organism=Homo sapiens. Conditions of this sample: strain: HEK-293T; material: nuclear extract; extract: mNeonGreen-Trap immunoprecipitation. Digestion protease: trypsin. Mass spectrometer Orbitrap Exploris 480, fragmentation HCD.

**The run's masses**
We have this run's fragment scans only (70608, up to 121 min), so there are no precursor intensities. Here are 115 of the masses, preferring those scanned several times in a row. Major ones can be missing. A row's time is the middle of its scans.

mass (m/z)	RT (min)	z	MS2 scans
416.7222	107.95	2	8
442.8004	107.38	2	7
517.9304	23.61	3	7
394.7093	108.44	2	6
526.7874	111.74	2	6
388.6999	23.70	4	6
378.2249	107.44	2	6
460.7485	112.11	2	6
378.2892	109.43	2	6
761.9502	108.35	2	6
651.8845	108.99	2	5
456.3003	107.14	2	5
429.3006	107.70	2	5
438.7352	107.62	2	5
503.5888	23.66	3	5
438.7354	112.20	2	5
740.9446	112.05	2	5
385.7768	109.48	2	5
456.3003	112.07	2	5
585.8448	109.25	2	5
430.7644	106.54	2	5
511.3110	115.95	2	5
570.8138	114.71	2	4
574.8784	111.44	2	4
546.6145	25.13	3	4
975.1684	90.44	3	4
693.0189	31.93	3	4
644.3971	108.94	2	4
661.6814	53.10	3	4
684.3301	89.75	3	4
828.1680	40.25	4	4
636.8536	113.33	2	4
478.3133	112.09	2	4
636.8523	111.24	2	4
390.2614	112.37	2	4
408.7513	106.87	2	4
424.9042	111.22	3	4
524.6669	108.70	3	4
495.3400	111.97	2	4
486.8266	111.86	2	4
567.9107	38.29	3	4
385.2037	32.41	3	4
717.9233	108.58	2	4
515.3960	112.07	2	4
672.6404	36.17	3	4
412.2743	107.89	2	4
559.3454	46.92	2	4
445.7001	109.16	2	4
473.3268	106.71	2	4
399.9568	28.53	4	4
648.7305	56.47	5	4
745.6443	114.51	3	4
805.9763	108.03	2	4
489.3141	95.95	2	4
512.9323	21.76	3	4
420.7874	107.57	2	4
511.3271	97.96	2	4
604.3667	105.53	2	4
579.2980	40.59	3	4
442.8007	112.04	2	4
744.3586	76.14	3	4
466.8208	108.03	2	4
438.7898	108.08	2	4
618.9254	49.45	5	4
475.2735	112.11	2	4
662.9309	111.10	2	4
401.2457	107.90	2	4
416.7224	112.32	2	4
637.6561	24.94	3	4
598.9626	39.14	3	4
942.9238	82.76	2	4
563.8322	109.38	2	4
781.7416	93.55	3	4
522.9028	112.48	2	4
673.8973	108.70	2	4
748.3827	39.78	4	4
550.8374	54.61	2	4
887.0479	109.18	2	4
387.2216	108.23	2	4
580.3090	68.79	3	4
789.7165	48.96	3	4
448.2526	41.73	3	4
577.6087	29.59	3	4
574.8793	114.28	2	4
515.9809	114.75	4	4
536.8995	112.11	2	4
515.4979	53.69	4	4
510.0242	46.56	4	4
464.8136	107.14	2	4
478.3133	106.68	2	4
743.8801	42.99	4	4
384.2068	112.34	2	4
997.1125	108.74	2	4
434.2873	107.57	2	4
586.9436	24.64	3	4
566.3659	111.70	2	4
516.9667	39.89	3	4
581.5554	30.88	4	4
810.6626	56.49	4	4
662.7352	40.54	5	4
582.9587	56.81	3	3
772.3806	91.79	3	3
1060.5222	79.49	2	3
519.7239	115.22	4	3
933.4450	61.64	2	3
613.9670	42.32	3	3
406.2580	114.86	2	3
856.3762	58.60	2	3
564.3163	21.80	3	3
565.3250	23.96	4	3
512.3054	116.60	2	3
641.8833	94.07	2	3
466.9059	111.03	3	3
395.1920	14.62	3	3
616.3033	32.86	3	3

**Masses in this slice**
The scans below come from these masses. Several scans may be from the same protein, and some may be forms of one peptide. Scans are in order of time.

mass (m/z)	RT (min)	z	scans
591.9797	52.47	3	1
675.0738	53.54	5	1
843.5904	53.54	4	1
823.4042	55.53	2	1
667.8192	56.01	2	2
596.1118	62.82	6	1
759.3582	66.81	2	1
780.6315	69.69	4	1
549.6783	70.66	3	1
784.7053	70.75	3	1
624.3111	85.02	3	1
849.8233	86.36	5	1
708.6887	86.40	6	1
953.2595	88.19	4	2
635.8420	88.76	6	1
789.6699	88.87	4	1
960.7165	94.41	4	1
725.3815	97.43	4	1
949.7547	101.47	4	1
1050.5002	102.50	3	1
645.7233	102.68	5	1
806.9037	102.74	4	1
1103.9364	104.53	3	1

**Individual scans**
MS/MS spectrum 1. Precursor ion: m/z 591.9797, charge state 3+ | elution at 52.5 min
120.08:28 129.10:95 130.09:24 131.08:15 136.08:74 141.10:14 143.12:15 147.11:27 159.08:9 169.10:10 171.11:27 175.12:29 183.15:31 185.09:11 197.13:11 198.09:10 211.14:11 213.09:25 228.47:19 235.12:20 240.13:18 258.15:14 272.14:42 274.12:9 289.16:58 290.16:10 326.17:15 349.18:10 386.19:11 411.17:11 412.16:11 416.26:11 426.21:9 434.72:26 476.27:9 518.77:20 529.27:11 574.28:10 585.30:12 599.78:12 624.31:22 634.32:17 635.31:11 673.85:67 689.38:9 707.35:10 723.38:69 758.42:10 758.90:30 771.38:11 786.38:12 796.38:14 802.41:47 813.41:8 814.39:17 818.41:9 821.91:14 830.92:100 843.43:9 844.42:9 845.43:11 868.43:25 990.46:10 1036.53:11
Peak assignments: 175.12 y1 +R; 416.26 y4 +ALG; 689.38 y7 +CGL; 818.41 y8 +E; 990.46 y10 +GD; 624.31 y12++ +TR; 673.85 y13++ +V; 723.38 y14++ +V; 758.90 y15++ +A; 802.41 y16++ +S; 830.92 y17++ +G; 171.11 b2 +LG; 258.15 b3 +S; 821.91 y17-H2O++; 240.13 b3-H2O; 143.12 a2; 274.12 internal CGL
Proposed peptides: {"LGSAVVTRGDECGLALGR": "99%"}
Probable second peptide in the scan: QYHPVVHPLDLKYDPDPAPHMENLK (5+), giving 147.11 y1; 634.32 y5; 771.38 y6; 868.43 y7; 1036.53 y9

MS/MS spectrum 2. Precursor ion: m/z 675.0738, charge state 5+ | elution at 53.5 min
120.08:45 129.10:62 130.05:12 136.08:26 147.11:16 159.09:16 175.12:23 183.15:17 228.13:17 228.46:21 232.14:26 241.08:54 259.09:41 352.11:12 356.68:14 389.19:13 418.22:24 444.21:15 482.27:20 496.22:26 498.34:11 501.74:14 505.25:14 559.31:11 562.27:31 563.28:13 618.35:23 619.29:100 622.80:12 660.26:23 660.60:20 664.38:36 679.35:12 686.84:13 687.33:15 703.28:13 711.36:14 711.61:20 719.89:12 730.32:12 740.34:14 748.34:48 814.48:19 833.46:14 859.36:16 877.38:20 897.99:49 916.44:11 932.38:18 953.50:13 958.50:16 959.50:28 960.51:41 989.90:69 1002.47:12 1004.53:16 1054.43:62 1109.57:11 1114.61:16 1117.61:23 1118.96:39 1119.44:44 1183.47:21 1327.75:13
Peak assignments: 175.12 y1 +R; 232.14 y2 +G; 418.22 y3 +W; 505.25 y4 +S; 562.27 y5 +G; 619.29 y6 +G; 748.34 y7 +E; 877.38 y8 +E; 496.22 b4; 740.34 b6 +PF; 444.21 b7++ +F; 932.38 b16++; 989.90 b17++ +D; 1054.43 b18++ +E; 703.28 b18+++; 1183.47 b20++ +EE; 730.32 y7-H2O; 859.36 y8-H2O; 241.08 internal EE-H2O; 259.09 internal EE; 120.08 immonium F; 159.09 immonium W
Proposed peptides: {"SHRDPFFGGMTRDEDDDEEEEEEGGSWGR": "99%"}

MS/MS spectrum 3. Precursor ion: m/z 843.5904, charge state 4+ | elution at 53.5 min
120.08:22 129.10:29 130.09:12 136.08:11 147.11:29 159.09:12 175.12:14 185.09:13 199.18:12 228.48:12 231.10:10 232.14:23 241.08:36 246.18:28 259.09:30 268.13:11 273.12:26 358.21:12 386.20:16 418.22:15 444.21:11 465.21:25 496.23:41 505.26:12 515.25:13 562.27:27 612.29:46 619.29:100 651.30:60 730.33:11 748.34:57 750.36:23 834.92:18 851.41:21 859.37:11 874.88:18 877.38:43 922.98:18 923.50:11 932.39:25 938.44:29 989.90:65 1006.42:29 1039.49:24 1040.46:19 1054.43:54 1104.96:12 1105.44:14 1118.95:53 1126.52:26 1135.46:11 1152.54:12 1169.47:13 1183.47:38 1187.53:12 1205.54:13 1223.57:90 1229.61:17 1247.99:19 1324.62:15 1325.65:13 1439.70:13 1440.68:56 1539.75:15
Same neutral mass as scan 2, at another charge and at about the same time. The peaks in common include that scan's y1, y2, y3, y4, y5, y6, y7 and y8.
Peak assignments: 175.12 y1 +R; 232.14 y2 +G; 418.22 y3 +W; 505.26 y4 +S; 562.27 y5 +G; 619.29 y6 +G; 748.34 y7 +E; 877.38 y8 +E; 1006.42 y9 +E; 1135.46 y10 +E; 496.23 b4; 444.21 b7++ +PFF; 874.88 b15++; 932.39 b16++ +D; 989.90 b17++ +D; 1054.43 b18++ +E; 1118.95 b19++ +E; 1183.47 b20++ +E; 1247.99 b21++ +E; 730.33 y7-H2O; 859.37 y8-H2O; 231.10 internal EE-CO; 241.08 internal EE-H2O; 259.09 internal EE; 120.08 immonium F; 159.09 immonium W
Proposed peptides: {"SHRDPFFGGMTRDEDDDEEEEEEGGSWGR": "99%"}
Probable second peptide in the scan: ASNLEGESNSSETPSTSTVWGGTCK (3+), giving 147.11 y1; 273.12 b3; 386.20 b4; 465.21 y5; 515.25 b5; 651.30 y6; 750.36 y7; 851.41 y8; 938.44 y9; 1039.49 y10; 1126.52 y11; 1223.57 y12; 1324.62 y13

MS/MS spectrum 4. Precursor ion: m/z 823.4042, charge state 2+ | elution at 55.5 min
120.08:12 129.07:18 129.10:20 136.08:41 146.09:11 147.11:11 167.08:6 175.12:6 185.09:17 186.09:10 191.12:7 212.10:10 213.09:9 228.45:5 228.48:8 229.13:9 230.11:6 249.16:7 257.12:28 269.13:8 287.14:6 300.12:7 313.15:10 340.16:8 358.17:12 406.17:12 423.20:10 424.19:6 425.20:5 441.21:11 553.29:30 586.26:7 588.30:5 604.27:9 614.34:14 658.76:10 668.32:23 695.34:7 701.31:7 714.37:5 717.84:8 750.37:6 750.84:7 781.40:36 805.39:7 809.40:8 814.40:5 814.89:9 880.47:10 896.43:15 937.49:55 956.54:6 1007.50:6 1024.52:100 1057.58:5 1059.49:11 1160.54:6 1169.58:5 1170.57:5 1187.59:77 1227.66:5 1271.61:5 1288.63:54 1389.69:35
Peak assignments: 147.11 y1 +K; 553.29 y4 +CFR; 668.32 y5 +D; 781.40 y6 +I; 880.47 y7 +V; 937.49 y8 +G; 1024.52 y9 +S; 1187.59 y10 +Y; 1288.63 y11 +T; 1389.69 y12 +T; 695.34 y12++; 129.07 b2 +AG; 257.12 b3 +Q; 358.17 b4 +T; 129.10 y1-H2O; 1007.50 y9-NH3; 1169.58 y10-H2O; 1170.57 y10-NH3; 1271.61 y11-NH3; 340.16 b4-H2O; 441.21 b5-H2O; 604.27 b6-H2O; 229.13 a3; 814.40 prec-H2O++; 814.89 prec-NH3++; 186.09 internal GQ; 212.10 internal QT-H2O; 230.11 internal QT; 269.13 internal GQT-H2O; 287.14 internal GQT; 120.08 immonium F; 136.08 immonium Y
Proposed peptides: {"AGQTTYSGVIDCFRK": "99%"}

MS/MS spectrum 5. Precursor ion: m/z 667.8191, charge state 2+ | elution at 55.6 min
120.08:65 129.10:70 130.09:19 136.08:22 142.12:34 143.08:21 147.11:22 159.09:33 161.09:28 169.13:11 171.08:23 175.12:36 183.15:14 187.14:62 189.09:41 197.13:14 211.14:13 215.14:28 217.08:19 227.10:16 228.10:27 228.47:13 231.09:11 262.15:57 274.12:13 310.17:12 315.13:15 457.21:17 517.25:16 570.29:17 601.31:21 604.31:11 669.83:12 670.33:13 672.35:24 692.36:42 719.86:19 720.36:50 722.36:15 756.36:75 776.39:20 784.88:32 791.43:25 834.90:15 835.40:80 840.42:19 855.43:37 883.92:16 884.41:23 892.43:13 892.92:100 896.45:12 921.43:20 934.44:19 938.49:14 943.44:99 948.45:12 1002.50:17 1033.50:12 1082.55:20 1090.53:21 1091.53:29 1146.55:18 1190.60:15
Peak assignments: 147.11 y1 +K; 310.17 y2 +Y; 457.21 y3 +M[Oxidation]; 570.29 y4 +L; 756.36 y6 +GE; 855.43 y7 +V; 1002.50 y8 +F; 1146.55 y10 +GS; 189.09 b2 +ST; 129.10 y1-H2O; 130.09 y1-NH3; 692.36 y6-CH4SO; 791.43 y7-CH4SO; 938.49 y8-CH4SO; 1082.55 y10-CH4SO; 171.08 b2-H2O; 228.10 b3-H2O; 315.13 b4-H2O; 161.09 a2; 120.08 immonium F; 136.08 immonium Y
Proposed peptides: {"STGSFVGELM[Oxidation]YK": "99%"}

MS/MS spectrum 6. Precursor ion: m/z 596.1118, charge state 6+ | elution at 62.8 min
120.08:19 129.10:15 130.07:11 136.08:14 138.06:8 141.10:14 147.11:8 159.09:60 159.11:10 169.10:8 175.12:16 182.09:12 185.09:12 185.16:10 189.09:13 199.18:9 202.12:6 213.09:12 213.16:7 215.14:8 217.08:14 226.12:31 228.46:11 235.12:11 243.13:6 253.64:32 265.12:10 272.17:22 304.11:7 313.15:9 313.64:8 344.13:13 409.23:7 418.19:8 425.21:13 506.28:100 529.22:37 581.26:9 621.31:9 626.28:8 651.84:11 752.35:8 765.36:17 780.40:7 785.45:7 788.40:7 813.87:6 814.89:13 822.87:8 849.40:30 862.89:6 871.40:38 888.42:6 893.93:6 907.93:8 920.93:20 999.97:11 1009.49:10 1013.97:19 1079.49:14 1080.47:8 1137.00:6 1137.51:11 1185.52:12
Peak assignments: 175.12 y1 +R; 272.17 y2 +P; 409.23 y3 +H; 506.28 y4 +P; 253.64 y4++; 621.31 y5 +D; 752.35 y6 +M; 849.40 y7 +P; 425.21 y7++; 888.42 y21+++; 217.08 b2 +SE; 304.11 b3 +S; 529.22 b5 +PQ; 626.28 b6 +P; 189.09 a2; 141.10 internal PA-CO; 169.10 internal PA; 185.09 internal SP; 213.09 internal PD; 226.12 internal PQ; 235.12 internal PH; 313.15 internal SPQ; 344.13 internal PMD; 120.08 immonium F; 159.09 immonium W
Proposed peptides: {"SESPQPAPDWGSQRPFHRFDDVWPMDPHPR": "90%"}

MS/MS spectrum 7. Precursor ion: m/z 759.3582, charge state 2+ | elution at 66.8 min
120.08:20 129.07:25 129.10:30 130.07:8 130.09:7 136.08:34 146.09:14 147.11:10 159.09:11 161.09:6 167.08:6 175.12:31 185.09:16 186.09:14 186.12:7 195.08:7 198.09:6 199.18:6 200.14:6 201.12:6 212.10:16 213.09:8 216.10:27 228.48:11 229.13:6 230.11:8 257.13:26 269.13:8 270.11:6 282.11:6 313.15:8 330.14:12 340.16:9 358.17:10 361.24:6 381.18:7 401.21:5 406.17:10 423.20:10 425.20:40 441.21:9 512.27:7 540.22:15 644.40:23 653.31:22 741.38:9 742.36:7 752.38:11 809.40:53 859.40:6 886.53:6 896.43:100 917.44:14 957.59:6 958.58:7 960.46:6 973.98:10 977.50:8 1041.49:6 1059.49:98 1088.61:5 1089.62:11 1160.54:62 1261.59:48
Against scan 4, this peptide measures about 128.09 Da lighter. The peaks in common include scan 4's b2, b3 and b4. Moved by the same mass: scan 4's y4 to 425.20 (y3 here), y5 to 540.22 (y4 here), y6 to 653.31 (y5 here), y7 to 752.38 (y6 here), y8 to 809.40 (y7 here).
Peak assignments: 175.12 y1 +R; 425.20 y3 +CF; 540.22 y4 +D; 653.31 y5 +I; 752.38 y6 +V; 809.40 y7 +G; 896.43 y8 +S; 1059.49 y9 +Y; 1160.54 y10 +T; 1261.59 y11 +T; 129.07 b2 +AG; 257.13 b3 +Q; 358.17 b4 +T; 340.16 b4-H2O; 441.21 b5-H2O; 229.13 a3; 186.09 internal GQ; 212.10 internal QT-H2O; 230.11 internal QT; 120.08 immonium F; 136.08 immonium Y
Proposed peptides: {"AGQTTYSGVIDCFR": "99%"}

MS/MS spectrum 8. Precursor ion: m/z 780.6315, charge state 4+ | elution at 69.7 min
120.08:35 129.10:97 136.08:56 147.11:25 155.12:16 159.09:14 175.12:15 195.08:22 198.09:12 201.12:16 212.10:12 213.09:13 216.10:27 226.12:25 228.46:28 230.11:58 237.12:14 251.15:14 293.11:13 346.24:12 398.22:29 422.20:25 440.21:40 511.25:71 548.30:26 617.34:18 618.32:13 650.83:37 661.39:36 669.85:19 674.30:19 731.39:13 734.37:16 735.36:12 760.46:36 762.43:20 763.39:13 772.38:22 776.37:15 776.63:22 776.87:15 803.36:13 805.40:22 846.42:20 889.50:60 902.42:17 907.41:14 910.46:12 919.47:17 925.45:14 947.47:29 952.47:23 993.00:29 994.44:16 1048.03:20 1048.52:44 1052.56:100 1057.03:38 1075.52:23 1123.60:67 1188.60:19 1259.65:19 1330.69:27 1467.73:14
Peak assignments: no ion series assigned
Proposed peptides: unassigned

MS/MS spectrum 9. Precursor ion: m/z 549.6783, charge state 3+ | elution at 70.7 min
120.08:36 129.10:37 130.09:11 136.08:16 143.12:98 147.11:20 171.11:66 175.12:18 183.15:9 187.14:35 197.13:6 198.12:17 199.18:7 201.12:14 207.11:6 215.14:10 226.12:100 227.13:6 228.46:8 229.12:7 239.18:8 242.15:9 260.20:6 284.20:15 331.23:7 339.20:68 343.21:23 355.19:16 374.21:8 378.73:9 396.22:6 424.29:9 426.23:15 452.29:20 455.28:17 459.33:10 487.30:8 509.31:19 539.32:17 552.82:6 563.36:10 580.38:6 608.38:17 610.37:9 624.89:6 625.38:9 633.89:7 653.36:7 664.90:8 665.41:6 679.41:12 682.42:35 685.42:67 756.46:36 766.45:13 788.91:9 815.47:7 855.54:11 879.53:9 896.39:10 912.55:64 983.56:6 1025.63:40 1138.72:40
Peak assignments: 147.11 y1 +K; 260.20 y2 +I; 331.23 y3 +A; 459.33 y4 +K; 685.42 y6 +PE; 343.21 y6++; 756.46 y7 +A; 378.73 y7++; 912.55 y9 +GV; 1025.63 y10 +I; 1138.72 y11 +L; 633.89 y12++ +Q; 682.42 y13++ +P; 455.28 y13+++; 171.11 b2 +GL; 284.20 b3 +I; 509.31 b5 +PQ; 129.10 y1-H2O; 130.09 y1-NH3; 624.89 y12-H2O++; 625.38 y12-NH3++; 143.12 a2; 198.12 internal PQ-CO; 226.12 internal PQ; 242.15 internal QL; 339.20 internal IPQ; 426.23 internal APEK; 452.29 internal LIPQ; 539.32 internal PEKAI; 608.38 internal PQLIGV
Proposed peptides: {"GLIPQLIGVAPEKAIK": "50%", "GLLPQLLGVAPEKAIK": "50%"}
I/L variants: identical fragment masses.

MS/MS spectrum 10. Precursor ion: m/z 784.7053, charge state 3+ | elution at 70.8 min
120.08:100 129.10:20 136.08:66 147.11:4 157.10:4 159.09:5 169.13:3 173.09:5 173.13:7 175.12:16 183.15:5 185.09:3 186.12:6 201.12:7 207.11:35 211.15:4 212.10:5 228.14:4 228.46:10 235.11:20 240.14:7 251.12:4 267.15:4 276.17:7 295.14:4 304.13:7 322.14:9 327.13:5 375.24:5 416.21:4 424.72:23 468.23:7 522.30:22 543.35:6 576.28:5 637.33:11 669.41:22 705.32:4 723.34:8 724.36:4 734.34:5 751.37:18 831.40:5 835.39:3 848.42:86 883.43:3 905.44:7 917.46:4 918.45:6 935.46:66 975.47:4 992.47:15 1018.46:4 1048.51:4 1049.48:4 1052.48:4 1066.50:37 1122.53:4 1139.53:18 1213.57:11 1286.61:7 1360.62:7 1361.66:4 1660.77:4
Peak assignments: 175.12 y1 +R; 276.17 y2 +T; 375.24 y3 +V; 522.30 y4 +F; 637.33 y5 +D; 751.37 y6 +N; 848.42 y7 +P; 424.72 y7++; 935.46 y8 +S; 468.23 y8++; 1066.50 y9 +M; 1213.57 y10 +F; 235.11 b2 +YA; 322.14 b3 +S; 992.47 b9; 1139.53 b10 +F; 1286.61 b11 +F; 734.34 y6-NH3; 831.40 y7-NH3; 416.21 y7-NH3++; 304.13 b3-H2O; 207.11 a2; 157.10 internal SP-CO; 173.13 internal SI-CO; 185.09 internal SP; 201.12 internal SI; 212.10 internal PN; 267.15 internal FF-CO; 295.14 internal FF; 327.13 internal PND; 120.08 immonium F; 136.08 immonium Y
Proposed peptides: {"YASIEKNGEFFMSPNDFVTR": "99%"}

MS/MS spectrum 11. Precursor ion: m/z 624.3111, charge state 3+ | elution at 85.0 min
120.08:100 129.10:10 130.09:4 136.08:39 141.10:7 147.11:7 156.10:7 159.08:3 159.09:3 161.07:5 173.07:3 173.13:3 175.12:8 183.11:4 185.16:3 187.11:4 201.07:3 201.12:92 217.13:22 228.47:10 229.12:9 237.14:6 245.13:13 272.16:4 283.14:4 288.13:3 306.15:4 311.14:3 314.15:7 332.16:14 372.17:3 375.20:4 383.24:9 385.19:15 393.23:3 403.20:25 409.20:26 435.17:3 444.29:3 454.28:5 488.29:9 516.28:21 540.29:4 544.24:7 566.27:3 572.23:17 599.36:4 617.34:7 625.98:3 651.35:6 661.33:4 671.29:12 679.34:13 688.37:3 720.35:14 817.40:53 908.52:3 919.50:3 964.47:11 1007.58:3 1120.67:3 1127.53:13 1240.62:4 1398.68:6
Peak assignments: 147.11 y1 +K; 383.24 y3 +HV; 454.28 y4 +A; 617.34 y5 +Y; 720.35 y6 +C; 817.40 y7 +P; 409.20 y7++; 964.47 y8 +F; 1127.53 y9 +Y; 1240.62 y10 +I; 1398.68 y12 +SA; 229.12 b2 +DI; 129.10 y1-H2O; 130.09 y1-NH3; 201.12 a2; 159.08 internal SA; 173.07 internal PC-CO; 201.07 internal PC; 217.13 internal PF-CO; 237.14 internal HV; 245.13 internal PF; 272.16 internal SAI; 283.14 internal YF-CO; 288.13 internal FSA-H2O; 306.15 internal FSA; 311.14 internal YF; 314.15 internal PFS-H2O; 332.16 internal PFS; 372.17 internal YAH; 403.20 internal PFSA; 435.17 internal PCYA; 516.28 internal PFSAI; 572.23 internal PCYAH; 671.29 internal PCYAHV; 679.34 internal PFSAIY; 120.08 immonium F; 136.08 immonium Y
Proposed peptides: {"DIPFSAIYFPCYAHVK": "99%"}

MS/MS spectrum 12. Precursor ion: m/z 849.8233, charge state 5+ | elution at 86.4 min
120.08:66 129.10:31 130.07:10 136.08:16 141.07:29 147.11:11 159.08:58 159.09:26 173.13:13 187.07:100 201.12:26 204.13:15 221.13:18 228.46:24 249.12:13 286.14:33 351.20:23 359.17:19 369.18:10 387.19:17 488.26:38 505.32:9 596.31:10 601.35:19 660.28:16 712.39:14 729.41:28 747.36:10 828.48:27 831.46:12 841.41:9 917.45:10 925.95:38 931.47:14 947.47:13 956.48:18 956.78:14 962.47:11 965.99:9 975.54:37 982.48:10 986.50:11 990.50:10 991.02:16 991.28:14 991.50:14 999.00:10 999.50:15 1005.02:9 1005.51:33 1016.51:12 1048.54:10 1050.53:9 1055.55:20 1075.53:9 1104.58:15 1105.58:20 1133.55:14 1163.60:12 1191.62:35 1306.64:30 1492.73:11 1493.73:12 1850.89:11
Peak assignments: 147.11 y1 +K; 204.13 y2 +G; 351.20 y3 +F; 488.26 y4 +H; 601.35 y5 +L; 201.12 y5+++; 729.41 y6 +Q; 828.48 y7 +V; 975.54 y8 +F; 1104.58 y9 +E; 1191.62 y10 +S; 596.31 y10++; 1306.64 y11 +D; 1492.73 y12 +W; 1850.89 y15 +PFN; 925.95 y15++; 982.48 y16++ +I; 187.07 b2 +GE; 286.14 b3 +V; 387.19 b4 +T; 1133.55 b10; 129.10 y1-H2O; 369.18 b4-H2O; 931.47 b17-H2O++; 159.08 a2; 221.13 internal TF-CO; 249.12 internal TF; 359.17 internal PFN; 660.28 internal PFNWD; 120.08 immonium F; 159.09 immonium W; 1105.58 y9 isotope; 1493.73 y12 isotope
Proposed peptides: {"GEVTFEDVKQVFGQTTIHQHIPFNWDSEFVQLHFGK": "99%"}

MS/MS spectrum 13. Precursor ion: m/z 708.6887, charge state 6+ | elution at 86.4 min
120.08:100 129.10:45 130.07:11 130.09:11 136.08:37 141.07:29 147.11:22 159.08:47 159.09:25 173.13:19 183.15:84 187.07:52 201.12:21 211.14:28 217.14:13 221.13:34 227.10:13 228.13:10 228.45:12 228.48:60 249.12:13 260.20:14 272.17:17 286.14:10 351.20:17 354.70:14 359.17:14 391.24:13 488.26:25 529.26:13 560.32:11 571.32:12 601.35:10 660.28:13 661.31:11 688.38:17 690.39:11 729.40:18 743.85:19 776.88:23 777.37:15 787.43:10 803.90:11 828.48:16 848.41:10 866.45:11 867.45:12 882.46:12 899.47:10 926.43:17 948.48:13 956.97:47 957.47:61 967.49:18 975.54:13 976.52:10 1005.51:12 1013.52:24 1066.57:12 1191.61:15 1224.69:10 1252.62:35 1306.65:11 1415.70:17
Peak assignments: 147.11 y1 +K; 351.20 y3 +FG; 488.26 y4 +H; 601.35 y5 +L; 201.12 y5+++; 729.40 y6 +Q; 828.48 y7 +V; 975.54 y8 +F; 1191.61 y10 +SE; 1306.65 y11 +D; 803.90 y13++ +NW; 187.07 b2 +GE; 286.14 b3 +V; 1005.51 b9; 129.10 y1-H2O; 130.09 y1-NH3; 159.08 a2; 1415.70 prec+++; 359.17 internal PFN; 660.28 internal PFNWD; 120.08 immonium F; 159.09 immonium W
Proposed peptides: {"GEVTFEDVKQVFGQTTIHQHIPFNWDSEFVQLHFGK isolated at M+2": "85%"}

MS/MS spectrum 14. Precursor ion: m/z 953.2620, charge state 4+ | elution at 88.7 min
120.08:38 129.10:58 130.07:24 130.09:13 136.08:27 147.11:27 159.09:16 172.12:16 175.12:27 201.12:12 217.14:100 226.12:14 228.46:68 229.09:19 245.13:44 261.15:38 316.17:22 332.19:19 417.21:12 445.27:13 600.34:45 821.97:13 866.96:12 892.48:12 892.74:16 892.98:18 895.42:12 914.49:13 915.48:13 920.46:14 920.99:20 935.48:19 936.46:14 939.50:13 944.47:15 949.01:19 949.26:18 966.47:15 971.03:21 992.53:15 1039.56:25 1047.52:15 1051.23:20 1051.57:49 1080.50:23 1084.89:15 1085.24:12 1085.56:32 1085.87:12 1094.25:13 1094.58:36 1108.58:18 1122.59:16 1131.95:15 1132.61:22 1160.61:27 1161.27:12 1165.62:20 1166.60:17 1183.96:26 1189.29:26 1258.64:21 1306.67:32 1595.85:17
Peak assignments: 147.11 y1 +K; 261.15 y2 +N; 332.19 y3 +A; 445.27 y4 +L; 600.34 y10++; 914.49 y16++; 971.03 y17++ +L; 1039.56 y18++ +H; 1051.23 y27+++; 1094.25 y28+++ +E; 1131.95 y29+++ +L; 1165.62 y30+++ +T; 1189.29 y31+++ +A; 245.13 b2 +ML; 316.17 b3 +A; 417.21 b4 +T; 1595.85 b14; 866.96 b15++ +H; 935.48 b16++ +H; 1084.89 b28+++; 1122.59 b29+++ +L; 1183.96 b31+++ +LA; 129.10 y1-H2O; 130.09 y1-NH3; 1132.61 b20-H2O++; 217.14 a2; 949.01 prec-NH3++++; 949.26 prec-NH3++++ isotope; 1051.57 y27+++ isotope; 1094.58 y28+++ isotope
Proposed peptides: {"MLATLEPEQRAEIIHHLADLLTDQRDEILLANK": "90%"}

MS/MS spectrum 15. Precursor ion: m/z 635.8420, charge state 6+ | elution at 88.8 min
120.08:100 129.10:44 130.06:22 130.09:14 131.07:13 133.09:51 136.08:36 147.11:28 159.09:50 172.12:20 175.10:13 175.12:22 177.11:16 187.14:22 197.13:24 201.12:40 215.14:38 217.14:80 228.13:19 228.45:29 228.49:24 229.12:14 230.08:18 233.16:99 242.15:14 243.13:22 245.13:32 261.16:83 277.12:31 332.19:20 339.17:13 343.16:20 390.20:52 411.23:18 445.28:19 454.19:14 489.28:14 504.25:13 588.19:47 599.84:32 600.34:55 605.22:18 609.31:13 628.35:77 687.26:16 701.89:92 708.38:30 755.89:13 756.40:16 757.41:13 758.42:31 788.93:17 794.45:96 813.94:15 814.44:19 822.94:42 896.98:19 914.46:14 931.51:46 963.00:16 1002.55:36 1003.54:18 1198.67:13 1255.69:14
Same neutral mass as scan 14, in a different charge state and at about the same time. The peaks in common include scan 14's b2, y1, y2, y3, y4 and y10++.
Peak assignments: 147.11 y1 +K; 261.16 y2 +N; 332.19 y3 +A; 445.28 y4 +L; 600.34 y10++; 708.38 y12++ +TD; 245.13 b2 +ML; 756.40 b7; 129.10 y1-H2O; 130.09 y1-NH3; 217.14 a2
Proposed peptides: {"MLATLEPEQRAEIIHHLADLLTDQRDEILLANK": "90%"}
Probable second peptide in the scan: IFEIFGPVAHPFYVLR (3+), giving 175.12 y1; 390.20 b3; 794.45 y6; 931.51 y7; 1002.55 y8; 1198.67 y10; 1255.69 y11

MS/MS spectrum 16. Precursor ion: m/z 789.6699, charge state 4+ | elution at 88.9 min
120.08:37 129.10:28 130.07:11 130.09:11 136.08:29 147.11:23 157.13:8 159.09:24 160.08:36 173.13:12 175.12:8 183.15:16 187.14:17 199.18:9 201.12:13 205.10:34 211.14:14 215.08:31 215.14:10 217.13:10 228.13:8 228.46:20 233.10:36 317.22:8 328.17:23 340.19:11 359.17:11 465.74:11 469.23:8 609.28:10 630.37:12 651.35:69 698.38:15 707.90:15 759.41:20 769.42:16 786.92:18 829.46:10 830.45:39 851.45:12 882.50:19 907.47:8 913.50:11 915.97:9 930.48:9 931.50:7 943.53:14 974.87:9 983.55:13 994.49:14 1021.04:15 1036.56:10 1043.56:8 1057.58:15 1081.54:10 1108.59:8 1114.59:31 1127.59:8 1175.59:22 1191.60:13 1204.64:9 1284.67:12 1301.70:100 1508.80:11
Peak assignments: 147.11 y1 +K; 630.37 y5; 759.41 y6 +E; 830.45 y7 +A; 943.53 y8 +L; 1057.58 y9 +N; 1204.64 y10 +F; 1301.70 y11 +P; 651.35 y11++; 707.90 y12++ +L; 786.92 y14++ +GT; 851.45 y15++ +E; 915.97 y16++ +E; 1021.04 y18++ +PL; 913.50 y24+++; 974.87 y26+++ +LA; 233.10 b2 +MT; 930.48 b8; 465.74 b8++; 1043.56 b9 +I; 1114.59 b10 +A; 129.10 y1-H2O; 130.09 y1-NH3; 1284.67 y11-NH3; 215.08 b2-H2O; 328.17 b3-H2O; 205.10 a2; 183.15 internal PL-CO; 187.14 internal TL-CO; 211.14 internal PL; 215.14 internal TL; 228.13 internal NL; 340.19 internal PLE; 469.23 internal PLEE; 120.08 immonium F
Proposed peptides: {"MTLADIERIAPLEEGTLPFNLAEAQRQK isolated at M+1": "99%"}

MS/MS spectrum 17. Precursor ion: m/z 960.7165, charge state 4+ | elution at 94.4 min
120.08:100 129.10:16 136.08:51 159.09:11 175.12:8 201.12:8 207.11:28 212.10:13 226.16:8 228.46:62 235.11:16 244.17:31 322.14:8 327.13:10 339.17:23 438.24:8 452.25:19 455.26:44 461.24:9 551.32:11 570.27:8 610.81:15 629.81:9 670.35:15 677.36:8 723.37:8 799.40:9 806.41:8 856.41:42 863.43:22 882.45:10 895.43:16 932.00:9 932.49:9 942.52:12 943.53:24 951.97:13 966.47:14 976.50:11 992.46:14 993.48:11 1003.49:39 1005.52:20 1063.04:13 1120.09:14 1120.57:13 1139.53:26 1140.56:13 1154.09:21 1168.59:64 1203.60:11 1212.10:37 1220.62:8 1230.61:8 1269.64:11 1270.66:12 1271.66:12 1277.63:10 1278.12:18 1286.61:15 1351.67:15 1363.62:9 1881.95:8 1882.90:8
Compared with scan 10, this peptide measures about 1487.74 Da heavier. Shared peaks include that scan's b2, b3, b9, b10 and b11. Moved by the same mass, divided by the ion's charge: scan 10's y7++ to 1168.59 (y20++ here), y8++ to 1212.10 (y21++ here).
Peak assignments: 244.17 y2 +PK; 455.26 y4 +PN; 670.35 y6 +SQ; 799.40 y7 +E; 856.41 y8 +G; 1003.49 y9 +F; 1230.61 y11 +NI; 882.45 y15++; 932.00 y16++ +V; 1005.52 y17++ +F; 1063.04 y18++ +D; 1168.59 y20++ +PN; 1212.10 y21++ +S; 1277.63 y22++ +M; 235.11 b2 +YA; 322.14 b3 +S; 806.41 b7; 863.43 b8 +G; 992.46 b9 +E; 1139.53 b10 +F; 570.27 b10++; 1286.61 b11 +F; 129.10 y1-H2O; 226.16 y2-H2O; 438.24 y4-NH3; 1203.60 y21-NH3++; 207.11 a2; 201.12 internal SI; 212.10 internal PN; 327.13 internal PND; 120.08 immonium F; 136.08 immonium Y; 1278.12 y22++ isotope
Proposed peptides: {"YASIEKNGEFFMSPNDFVTRYLNIFGESQPNPK": "99%"}

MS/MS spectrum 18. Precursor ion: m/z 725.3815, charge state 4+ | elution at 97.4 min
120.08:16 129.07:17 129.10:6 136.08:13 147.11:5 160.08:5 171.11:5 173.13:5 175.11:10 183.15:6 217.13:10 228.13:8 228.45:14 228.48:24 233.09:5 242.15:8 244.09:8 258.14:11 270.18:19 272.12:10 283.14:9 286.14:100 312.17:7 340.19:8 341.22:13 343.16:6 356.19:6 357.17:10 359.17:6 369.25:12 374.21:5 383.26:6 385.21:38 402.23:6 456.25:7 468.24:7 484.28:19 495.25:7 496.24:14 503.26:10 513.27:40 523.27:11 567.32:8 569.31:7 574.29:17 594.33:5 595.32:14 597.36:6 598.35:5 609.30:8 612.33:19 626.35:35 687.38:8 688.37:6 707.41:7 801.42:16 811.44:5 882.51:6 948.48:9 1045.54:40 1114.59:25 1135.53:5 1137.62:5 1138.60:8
Peak assignments: 374.21 y3 +AQR; 503.26 y4 +E; 574.29 y5 +A; 687.38 y6 +L; 801.42 y7 +N; 948.48 y8 +F; 1045.54 y9 +P; 523.27 y9++; 233.09 b2 +MT; 1114.59 b10; 272.12 internal AEA; 359.17 internal PFN; 385.21 internal LAEA; 120.08 immonium F
Proposed peptides: {"MTLADIERIAPLEEGTLPFNLAEAQR": "90%"}

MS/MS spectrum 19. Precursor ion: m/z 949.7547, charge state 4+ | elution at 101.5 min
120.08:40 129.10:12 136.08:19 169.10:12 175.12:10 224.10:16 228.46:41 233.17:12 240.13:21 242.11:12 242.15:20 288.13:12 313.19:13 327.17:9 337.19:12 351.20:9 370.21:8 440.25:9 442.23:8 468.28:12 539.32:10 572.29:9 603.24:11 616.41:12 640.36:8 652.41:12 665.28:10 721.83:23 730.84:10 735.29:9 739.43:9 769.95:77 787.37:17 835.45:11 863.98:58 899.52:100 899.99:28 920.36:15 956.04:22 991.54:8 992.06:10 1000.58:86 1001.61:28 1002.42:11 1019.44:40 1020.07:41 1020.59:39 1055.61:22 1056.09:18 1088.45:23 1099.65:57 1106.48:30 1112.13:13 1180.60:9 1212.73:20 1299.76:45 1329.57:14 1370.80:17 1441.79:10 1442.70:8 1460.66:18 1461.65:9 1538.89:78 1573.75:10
Peak assignments: 175.12 y1 +R; 616.41 y5; 1000.58 y9; 1099.65 y10 +V; 1212.73 y11 +L; 1299.76 y12 +S; 1370.80 y13 +A; 1538.89 y15 +PA; 769.95 y15++; 863.98 y17++ +GM; 956.04 y19++ +IA; 1020.07 y21++ +GA; 1112.13 y23++ +LA; 735.29 b7; 1019.44 b10 +GQV; 1106.48 b11 +S; 1460.66 b15; 1573.75 b16 +L; 288.13 b3-H2O; 603.24 b6-NH3; 1002.42 b10-NH3; 1329.57 b14-H2O; 169.10 internal PA; 224.10 internal SPG-H2O; 240.13 internal PAA; 242.11 internal SPG; 242.15 internal LAG; 313.19 internal LAGA; 327.17 internal PAAS; 440.25 internal PAASL; 468.28 internal PGSLL; 539.32 internal PAASLV; 120.08 immonium F
Proposed peptides: {"ASFANEDGQVSPGSLLLAGAIAGMPAASLVTPADVIKTR": "99%"}

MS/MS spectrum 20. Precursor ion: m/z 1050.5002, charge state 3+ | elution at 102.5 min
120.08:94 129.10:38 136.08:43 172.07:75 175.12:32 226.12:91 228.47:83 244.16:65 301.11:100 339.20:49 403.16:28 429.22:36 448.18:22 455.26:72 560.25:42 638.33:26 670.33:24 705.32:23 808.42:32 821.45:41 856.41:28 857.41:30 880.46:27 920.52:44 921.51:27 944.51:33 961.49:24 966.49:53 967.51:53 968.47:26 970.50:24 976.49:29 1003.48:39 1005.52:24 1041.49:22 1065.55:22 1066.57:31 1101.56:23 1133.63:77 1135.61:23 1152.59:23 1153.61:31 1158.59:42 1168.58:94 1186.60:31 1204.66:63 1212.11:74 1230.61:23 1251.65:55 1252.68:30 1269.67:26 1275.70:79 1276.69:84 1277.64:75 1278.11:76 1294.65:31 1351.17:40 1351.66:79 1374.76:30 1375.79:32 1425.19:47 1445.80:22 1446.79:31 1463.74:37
Peak assignments: 244.16 y2 +PK; 455.26 y4 +PN; 856.41 y8; 1003.48 y9 +F; 1230.61 y11 +NI; 1005.52 y17++; 1168.58 y20++ +PND; 1212.11 y21++ +S; 1277.64 y22++ +M; 1351.17 y23++ +F; 172.07 b2 +NG; 301.11 b3 +E; 448.18 b4 +F; 129.10 y1-H2O; 120.08 immonium F; 136.08 immonium Y; 857.41 y8 isotope
Proposed peptides: {"NGEFFMSPNDFVTRYLNIFGESQPNPK isolated at M+1": "90%"}

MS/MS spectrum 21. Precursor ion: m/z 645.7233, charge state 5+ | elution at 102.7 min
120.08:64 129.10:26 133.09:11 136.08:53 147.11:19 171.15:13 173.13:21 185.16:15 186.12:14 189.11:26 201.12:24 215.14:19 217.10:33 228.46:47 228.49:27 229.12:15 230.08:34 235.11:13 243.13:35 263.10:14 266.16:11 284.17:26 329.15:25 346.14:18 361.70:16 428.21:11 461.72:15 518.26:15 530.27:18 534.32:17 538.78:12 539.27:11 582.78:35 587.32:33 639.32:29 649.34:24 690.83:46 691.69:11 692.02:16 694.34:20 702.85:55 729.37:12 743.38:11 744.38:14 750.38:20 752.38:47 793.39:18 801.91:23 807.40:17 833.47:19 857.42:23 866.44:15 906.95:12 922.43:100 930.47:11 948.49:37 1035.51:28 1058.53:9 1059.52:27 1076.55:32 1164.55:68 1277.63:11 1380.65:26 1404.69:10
Peak assignments: 147.11 y1 +K; 284.17 y2 +H; 649.34 y5 +DHI; 833.47 y7 +AI; 948.49 y8 +D; 1076.55 y9 +Q; 538.78 y9++; 1404.69 y12 +DNV; 702.85 y12++; 752.38 y13++ +V; 801.91 y14++ +V; 866.44 y15++ +E; 201.12 b2 +SL; 587.32 b5 +RTE; 750.38 b6 +Y; 807.40 b7 +G; 922.43 b8 +D; 461.72 b8++; 1035.51 b9 +L; 518.26 b9++; 1164.55 b10 +E; 582.78 b10++; 1277.63 b11 +L; 639.32 b11++; 1380.65 b12 +C; 690.83 b12++; 129.10 y1-H2O; 266.16 y2-H2O; 930.47 y8-H2O; 1058.53 y9-H2O; 1059.52 y9-NH3; 530.27 y9-NH3++; 694.34 y12-NH3++; 743.38 y13-H2O++; 173.13 a2; 189.11 internal LC-CO; 215.14 internal LE-CO; 217.10 internal LC; 229.12 internal DL; 230.08 internal DN; 243.13 internal LE; 329.15 internal VDN; 346.14 internal ELC; 428.21 internal VVDN; 136.08 immonium Y
Proposed peptides: {"SLRTEYGDLELCIEVVDNVQDAIDHIHK": "99%"}

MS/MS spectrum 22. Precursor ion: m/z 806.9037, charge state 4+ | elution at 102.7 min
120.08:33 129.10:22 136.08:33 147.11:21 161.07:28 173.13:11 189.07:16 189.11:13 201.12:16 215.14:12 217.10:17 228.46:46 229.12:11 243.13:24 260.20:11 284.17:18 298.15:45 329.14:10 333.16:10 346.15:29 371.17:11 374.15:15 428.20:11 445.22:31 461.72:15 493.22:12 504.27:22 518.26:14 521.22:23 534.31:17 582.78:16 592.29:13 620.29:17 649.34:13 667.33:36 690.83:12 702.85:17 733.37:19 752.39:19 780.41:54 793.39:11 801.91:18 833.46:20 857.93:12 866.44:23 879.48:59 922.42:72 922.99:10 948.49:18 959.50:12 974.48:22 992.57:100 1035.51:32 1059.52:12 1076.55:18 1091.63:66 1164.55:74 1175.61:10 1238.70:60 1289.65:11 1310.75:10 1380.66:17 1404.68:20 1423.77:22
Same neutral mass as scan 21, in a different charge state and at about the same time. Recurring here: scan 21's y7, y8, y9, y12, y12++, y13++, y14++ and y15++.
Peak assignments: 147.11 y1 +K; 284.17 y2 +H; 534.31 y4 +HI; 649.34 y5 +D; 833.46 y7 +AI; 948.49 y8 +D; 1076.55 y9 +Q; 1175.61 y10 +V; 1289.65 y11 +N; 1404.68 y12 +D; 702.85 y12++; 752.39 y13++ +V; 801.91 y14++ +V; 866.44 y15++ +E; 922.99 y16++ +I; 974.48 y17++ +C; 201.12 b2 +SL; 922.42 b8; 461.72 b8++; 1035.51 b9 +L; 518.26 b9++; 1164.55 b10 +E; 582.78 b10++; 690.83 b12++ +LC; 129.10 y1-H2O; 1059.52 y9-NH3; 793.39 y14-NH3++; 173.13 a2; 189.11 internal LC-CO; 215.14 internal LE-CO; 217.10 internal LC; 229.12 internal DL; 243.13 internal LE; 136.08 immonium Y
Proposed peptides: {"SLRTEYGDLELCIEVVDNVQDAIDHIHK": "99%"}
Probable second peptide in the scan: GMGGAFVLVLYDEIK (2+), giving 189.07 b2; 260.20 y2; 374.15 b5; 521.22 b6; 620.29 b7; 667.33 y5; 733.37 b8; 780.41 y6; 879.48 y7; 992.57 y8; 1091.63 y9; 1238.70 y10; 1423.77 y13

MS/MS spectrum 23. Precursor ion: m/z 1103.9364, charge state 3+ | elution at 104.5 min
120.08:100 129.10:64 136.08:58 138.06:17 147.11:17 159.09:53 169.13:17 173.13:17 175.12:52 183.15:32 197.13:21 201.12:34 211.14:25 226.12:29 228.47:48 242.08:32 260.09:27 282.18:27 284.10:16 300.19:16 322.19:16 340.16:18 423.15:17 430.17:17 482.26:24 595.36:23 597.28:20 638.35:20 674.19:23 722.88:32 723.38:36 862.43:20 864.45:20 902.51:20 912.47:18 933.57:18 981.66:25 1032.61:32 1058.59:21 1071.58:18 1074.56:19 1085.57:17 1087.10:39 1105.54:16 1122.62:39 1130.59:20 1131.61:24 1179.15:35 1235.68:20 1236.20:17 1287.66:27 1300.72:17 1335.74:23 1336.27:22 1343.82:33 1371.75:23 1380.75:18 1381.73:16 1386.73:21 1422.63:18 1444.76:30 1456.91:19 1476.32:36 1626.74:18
Peak assignments: 175.12 y1 +R; 981.66 y8; 1343.82 y11 +FTN; 1456.91 y12 +I; 1058.59 y20++; 1087.10 y21++ +G; 1122.62 y22++ +A; 1179.15 y23++ +L; 1235.68 y24++ +I; 1335.74 y26++ +AE; 1476.32 y29++ +PLA; 260.09 b3 +DGS; 242.08 b3-H2O; 282.18 internal PLA; 482.26 internal PLAAE; 120.08 immonium F
Proposed peptides: {"DGSVPLAAEILAGGCAGGSQVIFTNPLEIVK[Methyl]IR": "20%", "DGSVPLAAEILAGGCAGGSQVIFTNPLE[Methyl]IVKIR": "15%"}
The doubt is over which residue is modified.

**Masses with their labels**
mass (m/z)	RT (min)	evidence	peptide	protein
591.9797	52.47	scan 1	LGSAVVTRGDECGLALGR	ALDH18A1
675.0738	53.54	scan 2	SHRDPFFGGMTRDEDDDEEEEEEGGSWGR	HAX1
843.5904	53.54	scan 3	SHRDPFFGGMTRDEDDDEEEEEEGGSWGR	HAX1
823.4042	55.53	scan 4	AGQTTYSGVIDCFRK	SLC25A13 (or a close relative)
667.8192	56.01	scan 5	STGSFVGELM[Oxidation]YK	SLC25A13
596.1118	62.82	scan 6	SESPQPAPDWGSQRPFHRFDDVWPMDPHPR	HAX1
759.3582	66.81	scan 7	AGQTTYSGVIDCFR	SLC25A13 (or a close relative)
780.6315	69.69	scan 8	unknown	-
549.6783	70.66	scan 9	GLIPQLIGVAPEKAIK (I or L uncertain)	SLC25A13 (or a close relative)
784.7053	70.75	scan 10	YASIEKNGEFFMSPNDFVTR	SLC25A13
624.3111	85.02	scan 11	DIPFSAIYFPCYAHVK	SLC25A13
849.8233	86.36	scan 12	GEVTFEDVKQVFGQTTIHQHIPFNWDSEFVQLHFGK	SLC25A13
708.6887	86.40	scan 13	GEVTFEDVKQVFGQTTIHQHIPFNWDSEFVQLHFGK isolated at M+2	SLC25A13
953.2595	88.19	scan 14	MLATLEPEQRAEIIHHLADLLTDQRDEILLANK	ALDH18A1
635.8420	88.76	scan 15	MLATLEPEQRAEIIHHLADLLTDQRDEILLANK	ALDH18A1
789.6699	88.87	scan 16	MTLADIERIAPLEEGTLPFNLAEAQRQK isolated at M+1	SLC25A13
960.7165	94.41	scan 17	YASIEKNGEFFMSPNDFVTRYLNIFGESQPNPK	SLC25A13
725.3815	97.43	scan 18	MTLADIERIAPLEEGTLPFNLAEAQR	SLC25A13
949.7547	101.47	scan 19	ASFANEDGQVSPGSLLLAGAIAGMPAASLVTPADVIKTR	SLC25A13
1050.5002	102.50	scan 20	NGEFFMSPNDFVTRYLNIFGESQPNPK isolated at M+1	SLC25A13
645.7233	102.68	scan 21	SLRTEYGDLELCIEVVDNVQDAIDHIHK	ALDH18A1
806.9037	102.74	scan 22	SLRTEYGDLELCIEVVDNVQDAIDHIHK	ALDH18A1
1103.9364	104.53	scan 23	DGSVPLAAEILAGGCAGGSQVIFTNPLEIVK[Methyl]IR (only a guess)	SLC25A13, if the peptide is right

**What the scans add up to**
- Scans 1, 14, 15, 21 and 22: 3 peptides of Delta-1-pyrroline-5-carboxylate synthase (ALDH18A1, P54886). These scans cover residues 77-94, 376-408 and 663-690 of its 795 residues.
- Scans 2, 3 and 6: 2 peptides of HCLS1-associated protein X-1 (HAX1, O00165). These scans cover residues 18-46 and 151-180 of its 279 residues.
- Scans 4, 5, 7, 9, 10, 11, 12, 13, 16, 17, 18, 19 and 20: 12 peptides of Electrogenic aspartate/glutamate antiporter SLC25A13, mitochondrial (SLC25A13, Q9UJS0). These scans cover residues 24-56, 105-140, 285-312, 361-372, 393-408, 493-547 and 554-568 of its 675 residues. 3 of the peptides could also come from a close relative. Scan 23 may belong here too.